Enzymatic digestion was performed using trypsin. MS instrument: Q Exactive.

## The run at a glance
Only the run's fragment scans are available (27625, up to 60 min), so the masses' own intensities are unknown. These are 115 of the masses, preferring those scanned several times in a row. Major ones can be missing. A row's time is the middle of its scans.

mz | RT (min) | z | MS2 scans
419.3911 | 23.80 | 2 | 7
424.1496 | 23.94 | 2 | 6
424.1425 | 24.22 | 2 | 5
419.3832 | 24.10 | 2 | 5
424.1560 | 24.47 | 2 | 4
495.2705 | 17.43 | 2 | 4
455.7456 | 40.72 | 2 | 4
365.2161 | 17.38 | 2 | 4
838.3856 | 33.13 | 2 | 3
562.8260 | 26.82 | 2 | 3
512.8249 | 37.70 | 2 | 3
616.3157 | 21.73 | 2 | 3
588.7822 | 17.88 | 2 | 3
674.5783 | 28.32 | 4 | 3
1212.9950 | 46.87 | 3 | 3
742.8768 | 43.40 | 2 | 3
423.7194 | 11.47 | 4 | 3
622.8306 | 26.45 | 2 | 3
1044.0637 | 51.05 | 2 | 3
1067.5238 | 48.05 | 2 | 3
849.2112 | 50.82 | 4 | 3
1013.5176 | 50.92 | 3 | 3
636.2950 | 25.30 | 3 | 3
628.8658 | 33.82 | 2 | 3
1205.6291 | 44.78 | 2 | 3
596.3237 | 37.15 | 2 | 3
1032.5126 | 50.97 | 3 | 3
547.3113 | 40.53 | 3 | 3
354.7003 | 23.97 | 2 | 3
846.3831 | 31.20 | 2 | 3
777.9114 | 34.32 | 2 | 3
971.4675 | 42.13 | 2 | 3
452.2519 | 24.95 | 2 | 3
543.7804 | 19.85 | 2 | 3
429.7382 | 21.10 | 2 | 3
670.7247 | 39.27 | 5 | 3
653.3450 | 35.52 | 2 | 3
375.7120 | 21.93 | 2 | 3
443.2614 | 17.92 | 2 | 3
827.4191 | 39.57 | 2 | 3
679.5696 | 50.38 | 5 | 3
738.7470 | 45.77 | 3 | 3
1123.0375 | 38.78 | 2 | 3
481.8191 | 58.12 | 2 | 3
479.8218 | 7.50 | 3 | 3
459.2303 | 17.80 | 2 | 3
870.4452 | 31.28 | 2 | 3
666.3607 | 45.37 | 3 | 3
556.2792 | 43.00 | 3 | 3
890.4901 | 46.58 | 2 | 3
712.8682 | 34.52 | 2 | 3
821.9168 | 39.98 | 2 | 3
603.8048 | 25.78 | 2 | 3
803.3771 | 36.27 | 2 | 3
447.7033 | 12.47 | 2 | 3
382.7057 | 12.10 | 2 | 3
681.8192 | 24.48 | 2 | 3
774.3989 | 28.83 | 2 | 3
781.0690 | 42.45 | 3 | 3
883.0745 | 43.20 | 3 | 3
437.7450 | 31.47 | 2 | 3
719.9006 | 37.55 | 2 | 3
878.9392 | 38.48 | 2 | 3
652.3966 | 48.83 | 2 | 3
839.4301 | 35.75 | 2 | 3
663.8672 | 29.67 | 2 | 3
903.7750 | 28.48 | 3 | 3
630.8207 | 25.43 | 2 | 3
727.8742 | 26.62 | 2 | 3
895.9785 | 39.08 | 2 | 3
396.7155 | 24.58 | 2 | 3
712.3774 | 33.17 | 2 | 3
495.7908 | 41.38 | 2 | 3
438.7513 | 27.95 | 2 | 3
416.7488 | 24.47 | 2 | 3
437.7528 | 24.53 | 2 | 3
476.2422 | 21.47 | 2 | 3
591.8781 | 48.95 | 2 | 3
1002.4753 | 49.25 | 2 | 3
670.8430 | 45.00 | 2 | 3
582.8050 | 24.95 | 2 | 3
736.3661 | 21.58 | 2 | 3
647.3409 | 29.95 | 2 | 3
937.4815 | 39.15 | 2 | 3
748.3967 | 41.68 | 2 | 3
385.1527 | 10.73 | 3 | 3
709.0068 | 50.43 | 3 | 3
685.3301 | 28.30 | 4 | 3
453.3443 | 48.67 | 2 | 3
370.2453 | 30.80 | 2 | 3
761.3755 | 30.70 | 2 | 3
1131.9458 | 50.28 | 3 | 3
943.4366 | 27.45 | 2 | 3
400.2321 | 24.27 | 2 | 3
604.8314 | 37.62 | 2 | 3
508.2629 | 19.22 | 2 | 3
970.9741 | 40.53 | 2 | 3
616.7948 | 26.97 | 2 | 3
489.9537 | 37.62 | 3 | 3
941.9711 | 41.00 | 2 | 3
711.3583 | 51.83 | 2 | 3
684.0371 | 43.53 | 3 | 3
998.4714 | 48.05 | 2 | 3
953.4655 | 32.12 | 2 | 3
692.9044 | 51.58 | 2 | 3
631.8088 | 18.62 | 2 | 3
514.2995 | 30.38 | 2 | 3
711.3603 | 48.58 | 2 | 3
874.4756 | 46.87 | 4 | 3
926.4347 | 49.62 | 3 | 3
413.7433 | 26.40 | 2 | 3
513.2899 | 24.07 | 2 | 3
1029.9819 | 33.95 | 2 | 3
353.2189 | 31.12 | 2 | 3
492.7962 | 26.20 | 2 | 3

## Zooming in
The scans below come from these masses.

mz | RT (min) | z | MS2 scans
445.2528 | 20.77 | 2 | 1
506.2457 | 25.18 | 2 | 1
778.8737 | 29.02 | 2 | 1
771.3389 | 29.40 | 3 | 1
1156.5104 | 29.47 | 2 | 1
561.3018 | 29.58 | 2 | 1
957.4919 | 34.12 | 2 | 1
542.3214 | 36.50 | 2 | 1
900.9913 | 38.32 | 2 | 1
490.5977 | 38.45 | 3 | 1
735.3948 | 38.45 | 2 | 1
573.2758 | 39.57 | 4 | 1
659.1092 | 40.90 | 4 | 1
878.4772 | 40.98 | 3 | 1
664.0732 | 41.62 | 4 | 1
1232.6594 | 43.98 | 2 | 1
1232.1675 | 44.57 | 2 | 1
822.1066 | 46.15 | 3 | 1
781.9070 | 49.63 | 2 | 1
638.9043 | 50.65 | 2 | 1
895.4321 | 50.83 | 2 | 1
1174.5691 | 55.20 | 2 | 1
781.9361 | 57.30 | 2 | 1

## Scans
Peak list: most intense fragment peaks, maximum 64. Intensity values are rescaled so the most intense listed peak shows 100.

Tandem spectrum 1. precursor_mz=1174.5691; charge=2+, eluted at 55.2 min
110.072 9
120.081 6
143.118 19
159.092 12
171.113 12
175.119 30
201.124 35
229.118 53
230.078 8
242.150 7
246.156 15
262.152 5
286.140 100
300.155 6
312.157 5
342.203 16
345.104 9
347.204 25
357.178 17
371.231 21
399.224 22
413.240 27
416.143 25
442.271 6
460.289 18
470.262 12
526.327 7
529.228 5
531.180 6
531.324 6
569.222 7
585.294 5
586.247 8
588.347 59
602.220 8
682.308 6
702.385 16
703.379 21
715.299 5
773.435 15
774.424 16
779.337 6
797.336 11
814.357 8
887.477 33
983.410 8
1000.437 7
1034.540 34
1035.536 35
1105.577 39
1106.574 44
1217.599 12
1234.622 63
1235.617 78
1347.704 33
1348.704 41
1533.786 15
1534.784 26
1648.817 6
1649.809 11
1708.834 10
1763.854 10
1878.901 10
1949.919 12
Proposed sequence: DLGIADNDWIEAFNANGALTAR at M+1
Probability correct: 95%
Annotated peaks: 286.14 b3; 1235.62 y12 iso1; 1234.62 y12; 588.35 y6; 229.12 b2; 1106.57 y11 iso1; 1348.70 y13 iso1; 1105.58 y11; 1035.54 y10 iso1; 201.12 a2; 1034.54 y10; 887.48 y9; 1347.70 y13; 175.12 y1; 1534.78 y14 iso1; 347.20 y3; 416.14 internal-ADND; 399.22 b4; 371.23 a4; 143.12 internal-LG-CO; 460.29 y4; 357.18 internal-GIAD; 702.39 y7; 1533.79 y14; 246.16 y2; 773.44 y8; 171.11 internal-LG; 470.26 b5; 1217.60 y12-NH3; 159.09 W immonium; 1649.81 y15 iso1; 797.34 b8-NH3; 345.10 internal-DND; 814.36 b8; 230.08 internal-DN; 983.41 b9-NH3; 242.15 internal-GIA; 1000.44 b9; 300.16 internal-IAD; 1648.82 y15; 531.32 y5; 682.31 b7-NH3; 120.08 F immonium; 585.29 b6

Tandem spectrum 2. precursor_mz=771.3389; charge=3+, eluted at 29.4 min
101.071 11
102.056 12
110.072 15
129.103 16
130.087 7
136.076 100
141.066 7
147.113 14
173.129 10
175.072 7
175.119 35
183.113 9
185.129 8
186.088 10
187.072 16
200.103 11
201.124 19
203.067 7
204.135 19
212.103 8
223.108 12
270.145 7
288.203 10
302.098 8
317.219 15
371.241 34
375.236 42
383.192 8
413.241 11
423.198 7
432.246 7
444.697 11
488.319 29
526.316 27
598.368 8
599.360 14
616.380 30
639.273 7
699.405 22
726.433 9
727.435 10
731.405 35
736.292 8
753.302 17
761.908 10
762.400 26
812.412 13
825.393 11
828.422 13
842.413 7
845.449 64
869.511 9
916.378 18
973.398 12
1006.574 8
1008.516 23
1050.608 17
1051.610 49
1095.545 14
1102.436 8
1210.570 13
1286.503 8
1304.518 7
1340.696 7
Proposed sequence: LDGHTDNYGEDSYNDQLSLR
Probability correct: 99%
Annotated peaks: 136.08 Y immonium; 845.45 y7; 375.24 y3; 175.12 y1; 731.41 y6; 616.38 y5; 488.32 y4; 1008.52 y8; 201.12 a2; 916.38 b8; 187.07 internal-GE; 110.07 H immonium; 599.36 y5-NH3; 1095.55 y9; 1210.57 y10; 828.42 y7-NH3; 973.40 b9; 102.06 E immonium; 101.07 Q immonium; 288.20 y2; 1102.44 b10; 1286.50 b12-H2O; 212.10 b4^2+; 302.10 internal-GED; 598.37 y5-H2O; 736.29 b7-NH3; 639.27 b6; 423.20 b4; 175.07 internal-DS-CO; 203.07 internal-DS; 1304.52 b12

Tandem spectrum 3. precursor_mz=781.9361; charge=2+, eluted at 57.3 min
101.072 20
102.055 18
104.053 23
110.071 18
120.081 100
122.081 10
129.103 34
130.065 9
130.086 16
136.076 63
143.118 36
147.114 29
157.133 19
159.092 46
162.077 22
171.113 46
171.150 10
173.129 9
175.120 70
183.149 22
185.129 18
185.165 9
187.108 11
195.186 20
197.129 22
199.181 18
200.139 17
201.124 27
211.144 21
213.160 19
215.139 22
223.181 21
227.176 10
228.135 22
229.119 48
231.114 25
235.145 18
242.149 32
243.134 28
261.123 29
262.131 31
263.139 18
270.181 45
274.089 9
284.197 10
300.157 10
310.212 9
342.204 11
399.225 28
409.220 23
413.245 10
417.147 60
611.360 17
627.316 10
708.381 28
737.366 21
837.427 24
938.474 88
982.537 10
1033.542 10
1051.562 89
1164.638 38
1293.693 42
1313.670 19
Proposed sequence: GLVEILTEWLAYR
Probability correct: 99%
Annotated peaks: 1051.56 y8; 938.47 y7; 175.12 y1; 136.08 Y immonium; 171.11 b2; 159.09 W immonium; 270.18 b3; 1293.69 y10; 1164.64 y9; 143.12 a2; 399.23 b4; 708.38 y5; 837.43 y6; 409.22 y3; 102.06 E immonium; 342.20 internal-LVE; 1033.54 y8-H2O

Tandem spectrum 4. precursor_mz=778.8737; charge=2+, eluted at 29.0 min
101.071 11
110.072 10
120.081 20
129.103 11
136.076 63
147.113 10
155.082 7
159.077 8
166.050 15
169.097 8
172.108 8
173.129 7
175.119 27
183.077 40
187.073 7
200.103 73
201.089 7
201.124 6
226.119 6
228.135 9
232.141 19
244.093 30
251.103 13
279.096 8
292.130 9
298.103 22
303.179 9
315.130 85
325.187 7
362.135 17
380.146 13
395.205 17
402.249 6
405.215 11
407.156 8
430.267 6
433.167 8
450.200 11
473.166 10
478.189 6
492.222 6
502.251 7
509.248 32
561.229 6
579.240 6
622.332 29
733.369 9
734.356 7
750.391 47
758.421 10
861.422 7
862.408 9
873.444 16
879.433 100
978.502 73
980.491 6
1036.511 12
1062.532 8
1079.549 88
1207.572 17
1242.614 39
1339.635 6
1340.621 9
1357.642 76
Proposed sequence: AQDYTVEQLNYGR
Probability correct: 99%
Annotated peaks: 879.43 y7; 1079.55 y9; 315.13 b3; 1357.64 y11; 978.50 y8; 200.10 b2; 136.08 Y immonium; 750.39 y6; 183.08 b2-NH3; 1242.61 y10; 509.25 y4; 244.09 internal-QD; 622.33 y5; 175.12 y1; 298.10 b3-NH3; 232.14 y2; 362.14 internal-DYT-H2O; 395.21 y3; 251.10 internal-DY-CO; 380.15 internal-DYT; 450.20 a4; 101.07 Q immonium; 1340.62 y11-NH3; 228.14 internal-LN; 862.41 y7-NH3; 733.37 y6-NH3; 172.11 a2; 279.10 internal-DY; 407.16 internal-QDY; 1062.53 y9-NH3; 861.42 y7-H2O; 173.13 internal-TV-CO; 492.22 y4-NH3; 201.12 internal-TV; 478.19 b4; 1339.64 y11-H2O; 561.23 b5-H2O; 579.24 b5

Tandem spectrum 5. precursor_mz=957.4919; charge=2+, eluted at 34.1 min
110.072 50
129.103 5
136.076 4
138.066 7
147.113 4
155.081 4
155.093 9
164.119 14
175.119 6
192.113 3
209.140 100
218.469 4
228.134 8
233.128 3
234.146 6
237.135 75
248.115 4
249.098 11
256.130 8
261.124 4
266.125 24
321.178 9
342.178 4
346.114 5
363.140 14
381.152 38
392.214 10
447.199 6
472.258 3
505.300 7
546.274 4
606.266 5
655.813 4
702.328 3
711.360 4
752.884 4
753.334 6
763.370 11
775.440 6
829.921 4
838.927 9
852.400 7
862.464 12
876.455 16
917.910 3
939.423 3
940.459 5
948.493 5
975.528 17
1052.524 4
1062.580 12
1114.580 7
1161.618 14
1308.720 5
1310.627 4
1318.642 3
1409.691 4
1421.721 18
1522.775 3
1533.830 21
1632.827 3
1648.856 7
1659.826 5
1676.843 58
Proposed sequence: HQDPGAFVSISGGGVLASSK
Probability correct: 99%
Annotated peaks: 110.07 H immonium; 381.15 b3; 266.13 b2; 1533.83 y17; 363.14 b3-H2O; 862.46 y10; 1062.58 y12; 249.10 b2-NH3; 392.21 y4; 321.18 y3; 852.40 b8; 1648.86 y18; 505.30 y5; 775.44 y9; 234.15 y2; 753.33 b7; 606.27 b6; 129.10 y1-H2O; 1308.72 y14; 948.49 p-H2O^2+; 147.11 y1; 1409.69 b15; 752.88 b16-H2O^2+; 155.08 internal-PG; 248.12 b2-H2O; 1310.63 b14; 1052.52 b10; 655.81 b14^2+; 472.26 internal-PGAFV; 1522.78 b16; 939.42 b9

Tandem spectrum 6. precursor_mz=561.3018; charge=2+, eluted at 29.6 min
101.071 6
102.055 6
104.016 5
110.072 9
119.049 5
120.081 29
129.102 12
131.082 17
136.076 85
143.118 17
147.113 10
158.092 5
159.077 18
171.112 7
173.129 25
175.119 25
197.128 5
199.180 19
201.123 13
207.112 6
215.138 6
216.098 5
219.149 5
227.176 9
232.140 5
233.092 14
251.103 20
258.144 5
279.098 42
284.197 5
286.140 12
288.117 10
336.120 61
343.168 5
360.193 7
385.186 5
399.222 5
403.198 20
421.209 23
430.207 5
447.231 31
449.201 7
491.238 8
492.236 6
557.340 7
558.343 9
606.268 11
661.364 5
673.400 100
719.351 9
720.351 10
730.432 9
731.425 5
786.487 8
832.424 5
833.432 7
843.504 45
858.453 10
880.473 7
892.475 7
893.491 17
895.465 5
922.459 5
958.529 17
Proposed sequence: YDGIILSQGR
Probability correct: 99%
Annotated peaks: 673.40 y6; 136.08 Y immonium; 336.12 b3; 843.50 y8; 279.10 b2; 447.23 y4; 173.13 internal-LS-CO; 175.12 y1; 421.21 a4; 251.10 a2; 199.18 internal-II-CO; 958.53 y9; 143.12 internal-GI-CO; 201.12 internal-LS; 286.14 internal-DGI; 227.18 internal-II; 786.49 y7; 171.11 internal-GI; 449.20 b4; 101.07 Q immonium; 399.22 internal-DGII; 232.14 y2; 158.09 y1-NH3; 284.20 internal-GII; 430.21 y4-NH3; 216.10 internal-SQ

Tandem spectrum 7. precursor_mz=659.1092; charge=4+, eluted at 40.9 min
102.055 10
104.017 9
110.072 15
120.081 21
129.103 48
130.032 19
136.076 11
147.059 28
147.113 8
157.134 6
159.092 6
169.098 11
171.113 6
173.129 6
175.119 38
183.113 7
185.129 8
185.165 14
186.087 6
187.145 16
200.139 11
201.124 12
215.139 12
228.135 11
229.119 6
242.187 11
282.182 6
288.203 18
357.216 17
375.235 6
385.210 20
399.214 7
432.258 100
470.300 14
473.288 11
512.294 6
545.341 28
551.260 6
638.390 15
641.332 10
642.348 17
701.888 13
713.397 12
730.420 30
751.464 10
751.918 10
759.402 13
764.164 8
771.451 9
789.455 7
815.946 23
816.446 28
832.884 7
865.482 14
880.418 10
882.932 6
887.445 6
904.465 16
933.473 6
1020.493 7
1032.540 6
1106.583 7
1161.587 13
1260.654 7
Proposed sequence: LKDLPAITLDGHQVEVC[Propionamide]ANIGTVR
Probability correct: 99%
Annotated peaks: 432.26 y4; 175.12 y1; 730.42 y7; 816.45 b15^2+ iso1; 545.34 y5; 815.95 b15^2+; 357.22 b3; 904.47 y8; 187.15 internal-IT-CO; 110.07 H immonium; 638.39 b6; 470.30 b4; 865.48 b16^2+; 701.89 b13^2+; 215.14 internal-IT; 201.12 internal-TV; 713.40 y7-NH3; 169.10 internal-PA; 200.14 internal-QV-CO; 242.19 b2; 228.14 internal-QV; 751.46 b7; 102.06 E immonium; 185.13 internal-AI; 183.11 internal-TV-H2O; 1260.65 y23^2+; 887.45 y8-NH3; 282.18 internal-LPA; 186.09 internal-AN; 933.47 y17-NH3^2+; 229.12 internal-DL; 171.11 internal-IG; 157.13 internal-AI-CO; 173.13 internal-TV-CO; 882.93 y16-NH3^2+; 375.24 y3

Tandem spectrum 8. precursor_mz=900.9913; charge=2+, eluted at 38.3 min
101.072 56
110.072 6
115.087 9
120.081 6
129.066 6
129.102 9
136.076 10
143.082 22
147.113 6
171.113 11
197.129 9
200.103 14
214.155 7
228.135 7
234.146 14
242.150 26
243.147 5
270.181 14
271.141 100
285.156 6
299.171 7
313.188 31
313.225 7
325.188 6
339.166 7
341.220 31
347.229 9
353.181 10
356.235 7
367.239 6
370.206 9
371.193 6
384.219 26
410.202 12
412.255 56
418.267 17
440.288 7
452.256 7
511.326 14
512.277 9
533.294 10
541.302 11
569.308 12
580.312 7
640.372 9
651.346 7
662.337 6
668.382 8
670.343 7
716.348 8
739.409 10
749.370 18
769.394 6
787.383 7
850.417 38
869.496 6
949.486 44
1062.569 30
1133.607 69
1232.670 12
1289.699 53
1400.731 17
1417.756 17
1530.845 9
Proposed sequence: AAQLQGVAIVTSEDALSK
Probability correct: 99%
Annotated peaks: 271.14 b3; 1133.61 y11; 101.07 Q immonium; 1289.70 y13; 949.49 y9; 850.42 y8; 341.22 internal-GVAI; 313.19 internal-AQL; 1062.57 y10; 242.15 internal-QL; 143.08 b2; 749.37 y7; 1400.73 y14-NH3; 418.27 y4; 1417.76 y14; 234.15 y2; 200.10 internal-AQ; 569.31 b6; 1232.67 y12; 171.11 internal-VA; 533.29 y5; 739.41 b8; 115.09 a2; 129.10 y1-H2O; 1530.85 y15; 347.23 y3; 228.14 internal-GVA; 299.17 internal-LQG; 651.35 b7-NH3; 214.16 internal-QL-CO; 662.34 y6; 147.11 y1; 285.16 internal-QGV; 243.15 a3

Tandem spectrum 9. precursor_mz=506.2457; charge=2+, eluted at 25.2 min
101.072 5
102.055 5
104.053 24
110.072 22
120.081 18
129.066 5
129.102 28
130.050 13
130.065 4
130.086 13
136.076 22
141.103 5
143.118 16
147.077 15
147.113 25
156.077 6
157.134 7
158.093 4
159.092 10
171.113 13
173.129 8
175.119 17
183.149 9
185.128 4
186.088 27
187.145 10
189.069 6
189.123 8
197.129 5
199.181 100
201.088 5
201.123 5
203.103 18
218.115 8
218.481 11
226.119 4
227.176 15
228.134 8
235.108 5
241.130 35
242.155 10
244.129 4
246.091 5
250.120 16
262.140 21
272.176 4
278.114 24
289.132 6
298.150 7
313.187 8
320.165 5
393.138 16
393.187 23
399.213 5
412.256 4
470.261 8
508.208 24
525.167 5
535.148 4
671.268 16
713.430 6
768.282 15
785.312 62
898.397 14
Proposed sequence: LINYDMDK
Probability correct: 99%
Annotated peaks: 199.18 a2; 785.31 y6; 129.10 y1-H2O; 147.11 y1; 508.21 y4; 104.05 M immonium; 278.11 internal-NY; 136.08 Y immonium; 262.14 y2; 250.12 internal-NY-CO; 671.27 y5; 393.14 internal-NYD; 227.18 b2; 768.28 y6-NH3; 898.40 y7; 130.09 y1-NH3; 228.13 internal-IN; 525.17 internal-YDMD; 246.09 y4-NH3^2+; 244.13 y2-H2O

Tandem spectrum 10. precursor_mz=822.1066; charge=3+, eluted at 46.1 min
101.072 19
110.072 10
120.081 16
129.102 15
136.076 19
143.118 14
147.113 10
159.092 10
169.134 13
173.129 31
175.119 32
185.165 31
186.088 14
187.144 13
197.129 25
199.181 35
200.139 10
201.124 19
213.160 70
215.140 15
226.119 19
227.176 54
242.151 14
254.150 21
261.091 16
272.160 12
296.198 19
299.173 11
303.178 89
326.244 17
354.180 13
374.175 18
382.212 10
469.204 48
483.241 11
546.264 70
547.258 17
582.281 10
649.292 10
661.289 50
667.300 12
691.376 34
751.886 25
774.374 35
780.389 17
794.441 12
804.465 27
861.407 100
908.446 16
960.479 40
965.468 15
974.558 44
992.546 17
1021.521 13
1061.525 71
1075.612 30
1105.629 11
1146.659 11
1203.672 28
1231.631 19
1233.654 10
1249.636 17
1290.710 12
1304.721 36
Proposed sequence: IVLPQQDPTLQGITVSIN[Deamidated]GADQR
Probability correct: 99%
Annotated peaks: 861.41 y8; 303.18 y2; 1061.53 y10; 213.16 b2; 546.26 y5; 661.29 y6; 469.20 internal-PQQD; 960.48 y9; 774.37 y7; 175.12 y1; 173.13 internal-TV-CO; 185.17 a2; 197.13 internal-TL-H2O; 254.15 internal-GIT-H2O; 226.12 internal-PQ; 101.07 Q immonium; 201.12 internal-TV; 1231.63 y12; 992.55 b9; 326.24 b3; 215.14 internal-TL; 242.15 internal-LQ; 186.09 internal-QG; 1021.52 y19^2+; 187.14 internal-TL-CO; 354.18 internal-PQQ; 1290.71 b12; 794.44 b7; 272.16 internal-GIT; 299.17 internal-LQG; 1105.63 b10

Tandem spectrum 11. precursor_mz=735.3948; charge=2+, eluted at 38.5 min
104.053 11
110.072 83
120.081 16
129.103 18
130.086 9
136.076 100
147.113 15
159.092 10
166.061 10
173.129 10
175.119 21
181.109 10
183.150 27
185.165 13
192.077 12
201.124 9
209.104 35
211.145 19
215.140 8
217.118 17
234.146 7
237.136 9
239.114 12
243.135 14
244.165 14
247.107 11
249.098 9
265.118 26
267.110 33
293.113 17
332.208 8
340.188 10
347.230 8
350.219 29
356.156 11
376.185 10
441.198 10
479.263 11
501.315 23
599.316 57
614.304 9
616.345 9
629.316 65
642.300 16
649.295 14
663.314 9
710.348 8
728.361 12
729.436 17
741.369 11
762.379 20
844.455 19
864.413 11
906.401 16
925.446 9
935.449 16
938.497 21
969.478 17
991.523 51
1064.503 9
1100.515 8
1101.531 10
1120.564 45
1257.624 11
Proposed sequence: LVHEFDLDAALAR
Probability correct: 99%
Annotated peaks: 110.07 H immonium; 629.32 y11^2+; 599.32 y6-NH3; 991.52 y9; 1120.56 y10; 267.11 internal-HE; 350.22 b3; 501.32 y5; 175.12 y1; 844.46 y8; 969.48 b8; 120.08 F immonium; 185.17 a2; 239.11 internal-HE-CO; 479.26 b4; 1257.62 y11; 376.19 internal-FDL; 237.14 internal-VH; 249.10 internal-HE-H2O; 616.35 y6; 332.21 b3-H2O
Apparently also in the isolation window: GQYGHVVIDMYPLEPGSNPK, charge 3, m/z 734.36; its peaks: 147.11 y1; 244.17 y2; 642.30 b6; 728.36 y7; 741.37 b7; 938.50 y9

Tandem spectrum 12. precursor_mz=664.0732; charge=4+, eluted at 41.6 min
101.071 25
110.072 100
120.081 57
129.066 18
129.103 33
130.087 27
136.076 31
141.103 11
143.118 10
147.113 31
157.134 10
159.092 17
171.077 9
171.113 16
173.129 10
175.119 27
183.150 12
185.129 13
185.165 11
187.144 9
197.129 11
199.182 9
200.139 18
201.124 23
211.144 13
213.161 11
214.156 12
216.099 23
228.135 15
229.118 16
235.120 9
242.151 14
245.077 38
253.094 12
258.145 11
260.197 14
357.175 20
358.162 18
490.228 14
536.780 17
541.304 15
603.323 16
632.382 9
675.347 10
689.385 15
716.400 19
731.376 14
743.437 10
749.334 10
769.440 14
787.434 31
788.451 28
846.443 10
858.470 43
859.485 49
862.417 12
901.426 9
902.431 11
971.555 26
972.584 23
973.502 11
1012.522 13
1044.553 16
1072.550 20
Proposed sequence: TNYDHPSAMDHNLLFQHLQMLK
Probability correct: 90%
Annotated peaks: 110.07 H immonium; 120.08 F immonium; 129.10 y1-H2O; 147.11 y1; 136.08 Y immonium; 130.09 y1-NH3; 101.07 Q immonium; 216.10 b2; 260.20 y2; 769.44 y6; 632.38 y5

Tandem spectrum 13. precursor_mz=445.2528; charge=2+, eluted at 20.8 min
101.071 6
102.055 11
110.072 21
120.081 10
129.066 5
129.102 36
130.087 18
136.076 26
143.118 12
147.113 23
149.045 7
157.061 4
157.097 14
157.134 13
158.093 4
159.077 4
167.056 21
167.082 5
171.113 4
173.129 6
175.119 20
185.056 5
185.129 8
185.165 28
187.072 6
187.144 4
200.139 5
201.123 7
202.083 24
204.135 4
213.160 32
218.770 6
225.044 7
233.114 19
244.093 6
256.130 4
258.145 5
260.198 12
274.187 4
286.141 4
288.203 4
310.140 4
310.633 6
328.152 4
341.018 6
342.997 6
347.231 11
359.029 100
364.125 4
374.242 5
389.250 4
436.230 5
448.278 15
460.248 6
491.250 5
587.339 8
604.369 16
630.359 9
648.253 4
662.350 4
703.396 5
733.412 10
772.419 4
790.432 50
Proposed sequence: VGEGVTSLK
Probability correct: 99%
Annotated peaks: 790.43 y8; 129.10 a2; 147.11 y1; 130.09 y1-NH3; 604.37 y6; 448.28 y4; 157.10 b2; 260.20 y2; 102.06 E immonium; 347.23 y3; 733.41 y7; 587.34 y6-NH3; 244.09 internal-GEG; 258.15 a3; 772.42 y8-H2O; 286.14 b3

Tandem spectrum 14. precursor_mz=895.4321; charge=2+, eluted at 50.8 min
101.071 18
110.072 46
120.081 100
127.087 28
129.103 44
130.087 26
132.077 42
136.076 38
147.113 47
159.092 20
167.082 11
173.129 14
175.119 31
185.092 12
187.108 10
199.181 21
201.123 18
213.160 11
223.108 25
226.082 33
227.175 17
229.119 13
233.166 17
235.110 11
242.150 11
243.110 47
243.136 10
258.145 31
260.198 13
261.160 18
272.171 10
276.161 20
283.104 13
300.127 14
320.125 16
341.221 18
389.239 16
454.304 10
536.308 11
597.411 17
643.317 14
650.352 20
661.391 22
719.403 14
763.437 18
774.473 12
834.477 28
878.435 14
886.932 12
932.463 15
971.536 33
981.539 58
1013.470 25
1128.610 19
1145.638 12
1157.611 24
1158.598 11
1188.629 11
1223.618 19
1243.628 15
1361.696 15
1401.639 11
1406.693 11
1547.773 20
Proposed sequence: NQGEGFWHALNFLEK
Probability correct: 90%
Annotated peaks: 120.08 F immonium; 147.11 y1; 243.11 b2; 110.07 H immonium; 129.10 y1-H2O; 971.54 y8; 226.08 b2-NH3; 258.15 y2-H2O; 834.48 y7; 130.09 y1-NH3; 1157.61 y9; 159.09 W immonium; 650.35 y5; 1547.77 y13; 101.07 Q immonium; 261.16 internal-FL; 763.44 y6; 233.17 internal-FL-CO; 389.24 y3; 1361.70 y11; 300.13 b3; 283.10 b3-NH3; 886.93 p-NH3^2+; 1401.64 b12; 536.31 y4; 243.14 internal-LE

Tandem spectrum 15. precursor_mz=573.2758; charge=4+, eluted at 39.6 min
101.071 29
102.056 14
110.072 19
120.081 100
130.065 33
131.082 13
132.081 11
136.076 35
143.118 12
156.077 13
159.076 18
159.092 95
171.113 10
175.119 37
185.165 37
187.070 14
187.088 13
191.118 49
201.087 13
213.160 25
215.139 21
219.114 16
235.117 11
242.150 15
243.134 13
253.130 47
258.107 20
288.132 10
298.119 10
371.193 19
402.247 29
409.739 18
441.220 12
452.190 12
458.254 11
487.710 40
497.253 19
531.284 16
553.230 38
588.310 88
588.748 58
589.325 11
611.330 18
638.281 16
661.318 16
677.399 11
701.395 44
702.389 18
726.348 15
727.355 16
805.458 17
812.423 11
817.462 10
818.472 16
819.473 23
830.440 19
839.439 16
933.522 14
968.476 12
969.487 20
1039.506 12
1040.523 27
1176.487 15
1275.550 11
Proposed sequence: YNHSTHYAMAVWQLGEAVGR
Probability correct: 99%
Annotated peaks: 159.09 W immonium; 588.31 y6; 588.75 b10^2+; 701.40 y7; 487.71 b8^2+; 553.23 b9^2+; 175.12 y1; 136.08 Y immonium; 402.25 y4; 101.07 Q immonium; 258.11 internal-GEA; 371.19 internal-LGEA; 110.07 H immonium; 638.28 b11^2+; 531.28 y5; 1176.49 b10; 102.06 E immonium; 452.19 b7^2+; 1275.55 b11; 812.42 y8-NH3

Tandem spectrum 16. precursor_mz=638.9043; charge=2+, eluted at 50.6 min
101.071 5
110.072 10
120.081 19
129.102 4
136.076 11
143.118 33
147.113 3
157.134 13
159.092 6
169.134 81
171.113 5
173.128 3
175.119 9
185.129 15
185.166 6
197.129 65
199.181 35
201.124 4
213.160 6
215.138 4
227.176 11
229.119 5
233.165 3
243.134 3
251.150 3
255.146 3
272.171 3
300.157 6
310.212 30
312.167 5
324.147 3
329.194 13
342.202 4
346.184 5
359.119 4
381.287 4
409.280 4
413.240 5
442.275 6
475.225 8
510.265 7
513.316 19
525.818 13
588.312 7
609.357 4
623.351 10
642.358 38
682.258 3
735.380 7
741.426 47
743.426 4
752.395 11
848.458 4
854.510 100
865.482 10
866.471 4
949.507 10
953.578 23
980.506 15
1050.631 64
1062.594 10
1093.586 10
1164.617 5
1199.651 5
Proposed sequence: IIPVLVEALGPR
Probability correct: 99%
Annotated peaks: 854.51 y8; 169.13 internal-PV-CO; 197.13 internal-PV; 1050.63 y10; 741.43 y7; 642.36 y6; 199.18 a2; 310.21 internal-IPV; 953.58 y9; 513.32 y5; 185.13 internal-AL; 329.19 y3; 525.82 y10^2+; 157.13 internal-AL-CO; 227.18 b2; 175.12 y1; 185.17 internal-VL-CO; 300.16 internal-VEA; 213.16 internal-VL; 442.28 y4; 229.12 internal-VE; 413.24 internal-LVEA; 312.17 y3-NH3; 409.28 internal-PVLV; 201.12 internal-VE-CO; 609.36 internal-PVLVEA; 342.20 internal-LVE; 272.17 y2; 255.15 y2-NH3
Apparently also in the isolation window: GIDDQWHLTLFIENGR, charge 3, m/z 638.65; its peaks: 171.11 b2; 346.18 y3; 475.23 y4; 588.31 y5; 735.38 y6; 848.46 y7; 949.51 y8; 1062.59 y9; 1199.65 y10

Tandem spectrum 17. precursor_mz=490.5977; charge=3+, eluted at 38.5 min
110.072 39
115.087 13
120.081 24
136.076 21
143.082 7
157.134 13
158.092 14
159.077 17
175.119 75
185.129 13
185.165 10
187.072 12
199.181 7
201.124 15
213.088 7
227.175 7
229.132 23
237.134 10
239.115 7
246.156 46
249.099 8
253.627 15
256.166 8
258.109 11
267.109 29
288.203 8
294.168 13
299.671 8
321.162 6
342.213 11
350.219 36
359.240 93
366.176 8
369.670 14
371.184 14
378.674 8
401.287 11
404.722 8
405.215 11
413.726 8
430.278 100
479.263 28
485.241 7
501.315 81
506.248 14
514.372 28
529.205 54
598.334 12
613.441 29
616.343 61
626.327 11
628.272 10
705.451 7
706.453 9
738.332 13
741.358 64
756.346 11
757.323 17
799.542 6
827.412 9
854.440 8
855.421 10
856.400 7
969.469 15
The same neutral mass as scan 11, in a different charge state and at about the same time. Shared peaks include scan 11's b3, b4, b8, y1, y5 and y6.
Proposed sequence: LVHEFDLDAALAR
Probability correct: 99%
Annotated peaks: 430.28 y4; 359.24 y3; 501.32 y5; 175.12 y1; 741.36 b6; 616.34 y6; 529.21 internal-HEFD; 246.16 y2; 110.07 H immonium; 350.22 b3; 267.11 internal-HE; 479.26 b4; 120.08 F immonium; 229.13 y2-NH3; 159.08 internal-DA-CO; 969.47 b8; 371.18 b6^2+; 158.09 y1-NH3; 115.09 internal-AA-CO; 185.13 internal-AL; 157.13 internal-AL-CO; 187.07 internal-DA; 598.33 y6-H2O; 258.11 internal-DAA; 342.21 y3-NH3; 626.33 b5; 185.17 a2; 237.13 internal-VH; 366.18 internal-VHE; 413.73 y8-H2O^2+; 249.10 internal-HE-H2O; 854.44 b7; 299.67 y6-H2O^2+; 256.17 internal-AAL; 485.24 b8^2+; 143.08 internal-AA; 239.12 internal-HE-CO
Apparently also in the isolation window: RHPDYSVVLLLR, charge 3, m/z 489.95; its peaks: 288.20 y2; 294.17 b2; 401.29 y3; 506.25 b4; 514.37 y4; 613.44 y5; 756.35 b6; 799.54 y7

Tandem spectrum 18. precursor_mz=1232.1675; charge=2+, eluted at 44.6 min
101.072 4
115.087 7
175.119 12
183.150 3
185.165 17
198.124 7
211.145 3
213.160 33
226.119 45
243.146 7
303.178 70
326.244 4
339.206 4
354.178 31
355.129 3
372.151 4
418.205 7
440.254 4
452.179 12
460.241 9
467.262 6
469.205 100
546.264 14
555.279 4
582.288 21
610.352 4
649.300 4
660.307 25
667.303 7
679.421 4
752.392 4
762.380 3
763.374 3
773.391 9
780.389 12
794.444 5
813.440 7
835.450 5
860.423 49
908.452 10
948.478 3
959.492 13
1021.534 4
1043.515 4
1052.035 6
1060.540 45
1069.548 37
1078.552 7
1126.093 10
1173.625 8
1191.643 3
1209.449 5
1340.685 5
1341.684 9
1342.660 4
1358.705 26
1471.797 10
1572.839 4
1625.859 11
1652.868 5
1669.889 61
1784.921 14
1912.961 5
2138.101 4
Relative to scan 10, the neutral mass is about 0.98 Da lighter. Shared peaks include scan 10's b2, b3, b7, y1, y2 and y5. Moved by the same mass: scan 10's y6 to 660.31, y7 to 773.39, y8 to 860.42, y9 to 959.49, y10 to 1060.54.
Proposed sequence: IVLPQQDPTLQGITVSINGADQR
Probability correct: 99%
Annotated peaks: 469.21 internal-PQQD; 303.18 y2; 1669.89 y16; 860.42 y8; 1060.54 y10; 226.12 internal-PQ; 1069.55 y20^2+; 213.16 b2; 354.18 internal-PQQ; 1358.71 y13; 660.31 y6; 185.17 a2; 1784.92 y17; 546.26 y5; 959.49 y9; 175.12 y1; 1126.09 y21^2+; 1471.80 y14; 1341.68 y13-NH3; 773.39 y7; 1173.63 y11; 667.30 internal-PQQDPT; 418.21 y3; 198.12 internal-PQ-CO; 467.26 internal-LPQQ; 835.45 y16^2+; 1340.69 y13-H2O; 1652.87 y16-NH3; 794.44 b7; 1912.96 y18; 372.15 internal-QQD; 101.07 Q immonium; 1043.52 y10-NH3; 1572.84 y15; 440.25 internal-PTLQ; 2138.10 y20; 339.21 internal-LPQ; 326.24 b3; 610.35 internal-PTLQGI; 679.42 b6; 183.15 internal-LP-CO; 948.48 y18-NH3^2+; 211.15 internal-LP

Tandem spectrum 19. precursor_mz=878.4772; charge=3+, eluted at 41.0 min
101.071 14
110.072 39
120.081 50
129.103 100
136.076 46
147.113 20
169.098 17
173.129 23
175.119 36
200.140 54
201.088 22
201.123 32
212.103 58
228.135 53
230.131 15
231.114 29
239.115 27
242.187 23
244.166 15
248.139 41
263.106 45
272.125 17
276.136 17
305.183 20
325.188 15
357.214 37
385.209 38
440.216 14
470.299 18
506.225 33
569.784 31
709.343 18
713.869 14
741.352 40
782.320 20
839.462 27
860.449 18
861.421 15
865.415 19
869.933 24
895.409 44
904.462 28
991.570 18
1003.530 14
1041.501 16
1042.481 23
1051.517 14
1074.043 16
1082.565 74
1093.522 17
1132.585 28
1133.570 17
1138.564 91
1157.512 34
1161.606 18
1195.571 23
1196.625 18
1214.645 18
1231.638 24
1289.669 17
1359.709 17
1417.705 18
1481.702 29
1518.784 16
Same neutral mass as scan 7, at another charge and at about the same time. Shared peaks include scan 7's b2, b3, b4, y1 and y8.
Proposed sequence: LKDLPAITLDGHQVEVC[Propionamide]ANIGTVR
Probability correct: 90%
Annotated peaks: 1082.57 y20^2+; 110.07 H immonium; 357.21 b3; 175.12 y1; 1132.59 y10; 904.46 y8; 1231.64 y11; 242.19 b2; 1196.63 y22^2+; 470.30 b4; 1359.71 y12; 1074.04 y20-NH3^2+; 1003.53 y9; 101.07 Q immonium

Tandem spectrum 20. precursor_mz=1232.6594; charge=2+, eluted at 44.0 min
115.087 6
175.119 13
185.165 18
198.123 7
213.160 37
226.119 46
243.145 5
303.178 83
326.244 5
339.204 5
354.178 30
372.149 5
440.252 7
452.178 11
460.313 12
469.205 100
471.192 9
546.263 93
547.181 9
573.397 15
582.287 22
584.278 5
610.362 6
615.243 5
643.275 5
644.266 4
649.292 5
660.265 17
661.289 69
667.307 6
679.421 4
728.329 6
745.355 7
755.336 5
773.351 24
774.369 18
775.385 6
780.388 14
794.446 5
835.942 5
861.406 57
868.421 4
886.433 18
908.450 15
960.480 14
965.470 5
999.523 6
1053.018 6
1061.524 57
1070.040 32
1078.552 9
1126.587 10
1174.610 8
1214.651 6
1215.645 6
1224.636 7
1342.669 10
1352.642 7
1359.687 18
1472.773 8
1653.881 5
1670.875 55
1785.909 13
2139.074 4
Same neutral mass as scan 10, at another charge, but 2 min earlier. Recurring here: that scan's y1, y2, y5, y6, y7, y8, y9 and y10.
Proposed sequence: IVLPQQDPTLQGITVSIN[Deamidated]GADQR
Probability correct: 99%
Annotated peaks: 469.21 internal-PQQD; 546.26 y5; 303.18 y2; 661.29 y6; 861.41 y8; 1061.52 y10; 1670.88 y16; 226.12 internal-PQ; 213.16 b2; 1070.04 y20^2+; 354.18 internal-PQQ; 774.37 y7; 185.17 a2; 1359.69 y13; 960.48 y9; 1785.91 y17; 175.12 y1; 1126.59 y21^2+; 1342.67 y13-NH3; 1472.77 y14; 1174.61 y11; 198.12 internal-PQ-CO; 440.25 internal-PTLQ; 610.36 internal-PTLQGI; 667.31 internal-PQQDPT; 794.45 b7; 643.28 y6-H2O; 339.20 internal-LPQ; 372.15 internal-QQD; 835.94 y16^2+; 326.24 b3; 679.42 b6; 644.27 y6-NH3; 2139.07 y20

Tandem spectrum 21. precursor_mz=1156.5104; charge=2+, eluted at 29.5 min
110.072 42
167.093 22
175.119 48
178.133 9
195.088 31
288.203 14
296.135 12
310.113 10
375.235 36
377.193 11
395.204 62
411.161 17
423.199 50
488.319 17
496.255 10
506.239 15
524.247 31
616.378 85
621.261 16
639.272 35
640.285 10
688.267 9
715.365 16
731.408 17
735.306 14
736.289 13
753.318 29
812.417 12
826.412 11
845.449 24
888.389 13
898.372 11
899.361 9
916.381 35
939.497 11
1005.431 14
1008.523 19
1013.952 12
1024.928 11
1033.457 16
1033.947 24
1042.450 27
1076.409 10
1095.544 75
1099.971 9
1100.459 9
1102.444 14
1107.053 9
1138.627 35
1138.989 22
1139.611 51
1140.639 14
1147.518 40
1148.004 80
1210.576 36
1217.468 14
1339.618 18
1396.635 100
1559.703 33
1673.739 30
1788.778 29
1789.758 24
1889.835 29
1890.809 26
Same neutral mass as scan 2, at another charge and at about the same time. The peaks in common include that scan's y3, y4, y5, y6, y7, y8, y9 and y10.
Proposed sequence: LDGHTDNYGEDSYNDQLSLR
Probability correct: 99%
Annotated peaks: 1396.64 y12; 616.38 y5; 1148.00 p-NH3^2+; 1095.54 y9; 395.20 a4; 423.20 b4; 175.12 y1; 110.07 H immonium; 1147.52 p-H2O^2+; 1210.58 y10; 375.24 y3; 916.38 b8; 639.27 b6; 1559.70 y13; 195.09 internal-GH; 524.25 b5; 1673.74 y14; 753.32 b7; 1889.84 y16; 1788.78 y15; 1042.45 y18^2+; 845.45 y7; 1033.95 y18-NH3^2+; 167.09 internal-GH-CO; 1008.52 y8; 1339.62 y11; 488.32 y4; 731.41 y6; 411.16 internal-DGHT; 1033.46 y18-H2O^2+; 621.26 b6-H2O; 506.24 b5-H2O; 288.20 y2; 735.31 b7-H2O; 1005.43 y17-NH3^2+; 1217.47 b11; 1102.44 b10; 888.39 a8; 736.29 b7-NH3; 1013.95 y17^2+; 296.14 internal-GHT; 898.37 b8-H2O; 496.26 a5; 310.11 internal-DGH; 899.36 b8-NH3; 1099.97 y19^2+

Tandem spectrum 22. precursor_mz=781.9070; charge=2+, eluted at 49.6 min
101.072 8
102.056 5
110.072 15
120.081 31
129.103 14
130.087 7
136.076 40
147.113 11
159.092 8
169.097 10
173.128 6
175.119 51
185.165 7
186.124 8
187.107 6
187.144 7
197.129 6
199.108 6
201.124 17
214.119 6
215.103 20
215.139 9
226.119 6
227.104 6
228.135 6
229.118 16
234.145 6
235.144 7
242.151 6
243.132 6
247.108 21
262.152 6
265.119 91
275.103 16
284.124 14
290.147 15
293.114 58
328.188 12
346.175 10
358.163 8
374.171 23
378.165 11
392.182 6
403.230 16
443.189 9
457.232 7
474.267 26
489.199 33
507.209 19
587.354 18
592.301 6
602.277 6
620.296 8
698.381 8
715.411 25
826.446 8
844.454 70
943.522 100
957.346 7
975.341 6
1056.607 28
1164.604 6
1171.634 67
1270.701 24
Proposed sequence: EYVDIVEQLAIDR
Probability correct: 99%
Annotated peaks: 943.52 y8; 265.12 a2; 844.45 y7; 1171.63 y10; 293.11 b2; 175.12 y1; 136.08 Y immonium; 489.20 b4-H2O; 1056.61 y9; 474.27 y4; 715.41 y6; 1270.70 y11; 374.17 b3-H2O; 215.10 internal-VD; 507.21 b4; 587.35 y5; 201.12 internal-DI-CO; 275.10 b2-H2O; 403.23 y3; 229.12 internal-DI; 290.15 y2; 328.19 internal-VDI; 378.17 internal-YVD; 101.07 Q immonium; 826.45 y7-H2O; 698.38 y6-NH3; 620.30 b5; 457.23 internal-DIVE; 592.30 a5; 242.15 internal-QL; 392.18 b3; 187.11 internal-VD-CO; 602.28 b5-H2O; 102.06 a1

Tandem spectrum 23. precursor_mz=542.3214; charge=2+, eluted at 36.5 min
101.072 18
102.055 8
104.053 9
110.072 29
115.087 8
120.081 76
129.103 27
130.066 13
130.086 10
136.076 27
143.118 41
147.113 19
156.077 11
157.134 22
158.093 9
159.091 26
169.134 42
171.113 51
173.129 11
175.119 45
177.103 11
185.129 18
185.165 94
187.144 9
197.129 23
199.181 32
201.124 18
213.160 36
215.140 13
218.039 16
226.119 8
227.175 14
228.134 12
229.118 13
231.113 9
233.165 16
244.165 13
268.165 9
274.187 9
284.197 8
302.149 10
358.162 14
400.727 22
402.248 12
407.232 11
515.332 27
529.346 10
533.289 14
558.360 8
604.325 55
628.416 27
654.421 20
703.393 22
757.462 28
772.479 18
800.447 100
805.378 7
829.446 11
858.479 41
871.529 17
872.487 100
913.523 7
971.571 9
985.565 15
Proposed sequence: AVIPVAGLGMR
Probability correct: 99%
Annotated peaks: 800.45 y8; 604.33 y6; 171.11 b2; 175.12 y1; 143.12 a2; 400.73 y8^2+; 703.39 y7; 533.29 y5; 228.13 internal-VAG; 268.17 internal-PVA; 104.05 M immonium; 158.09 y1-NH3; 284.20 b3; 913.52 y9

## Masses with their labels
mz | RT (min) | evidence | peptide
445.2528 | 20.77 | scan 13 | VGEGVTSLK
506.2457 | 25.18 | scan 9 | LINYDMDK
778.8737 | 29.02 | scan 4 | AQDYTVEQLNYGR
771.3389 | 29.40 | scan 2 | LDGHTDNYGEDSYNDQLSLR
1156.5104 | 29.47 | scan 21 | LDGHTDNYGEDSYNDQLSLR
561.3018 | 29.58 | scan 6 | YDGIILSQGR
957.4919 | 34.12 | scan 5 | HQDPGAFVSISGGGVLASSK
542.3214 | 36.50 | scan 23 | AVIPVAGLGMR
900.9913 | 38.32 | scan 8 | AAQLQGVAIVTSEDALSK
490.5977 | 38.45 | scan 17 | LVHEFDLDAALAR
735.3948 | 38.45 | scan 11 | LVHEFDLDAALAR
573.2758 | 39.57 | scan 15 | YNHSTHYAMAVWQLGEAVGR
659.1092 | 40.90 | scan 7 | LKDLPAITLDGHQVEVC[Propionamide]ANIGTVR
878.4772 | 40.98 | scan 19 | LKDLPAITLDGHQVEVC[Propionamide]ANIGTVR
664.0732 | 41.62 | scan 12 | TNYDHPSAMDHNLLFQHLQMLK
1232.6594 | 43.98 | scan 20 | IVLPQQDPTLQGITVSIN[Deamidated]GADQR
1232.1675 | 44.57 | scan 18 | IVLPQQDPTLQGITVSINGADQR
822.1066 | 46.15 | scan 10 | IVLPQQDPTLQGITVSIN[Deamidated]GADQR
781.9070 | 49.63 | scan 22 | EYVDIVEQLAIDR
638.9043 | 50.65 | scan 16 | IIPVLVEALGPR
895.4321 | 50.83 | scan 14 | NQGEGFWHALNFLEK
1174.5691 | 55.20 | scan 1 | DLGIADNDWIEAFNANGALTAR at M+1
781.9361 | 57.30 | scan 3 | GLVEILTEWLAYR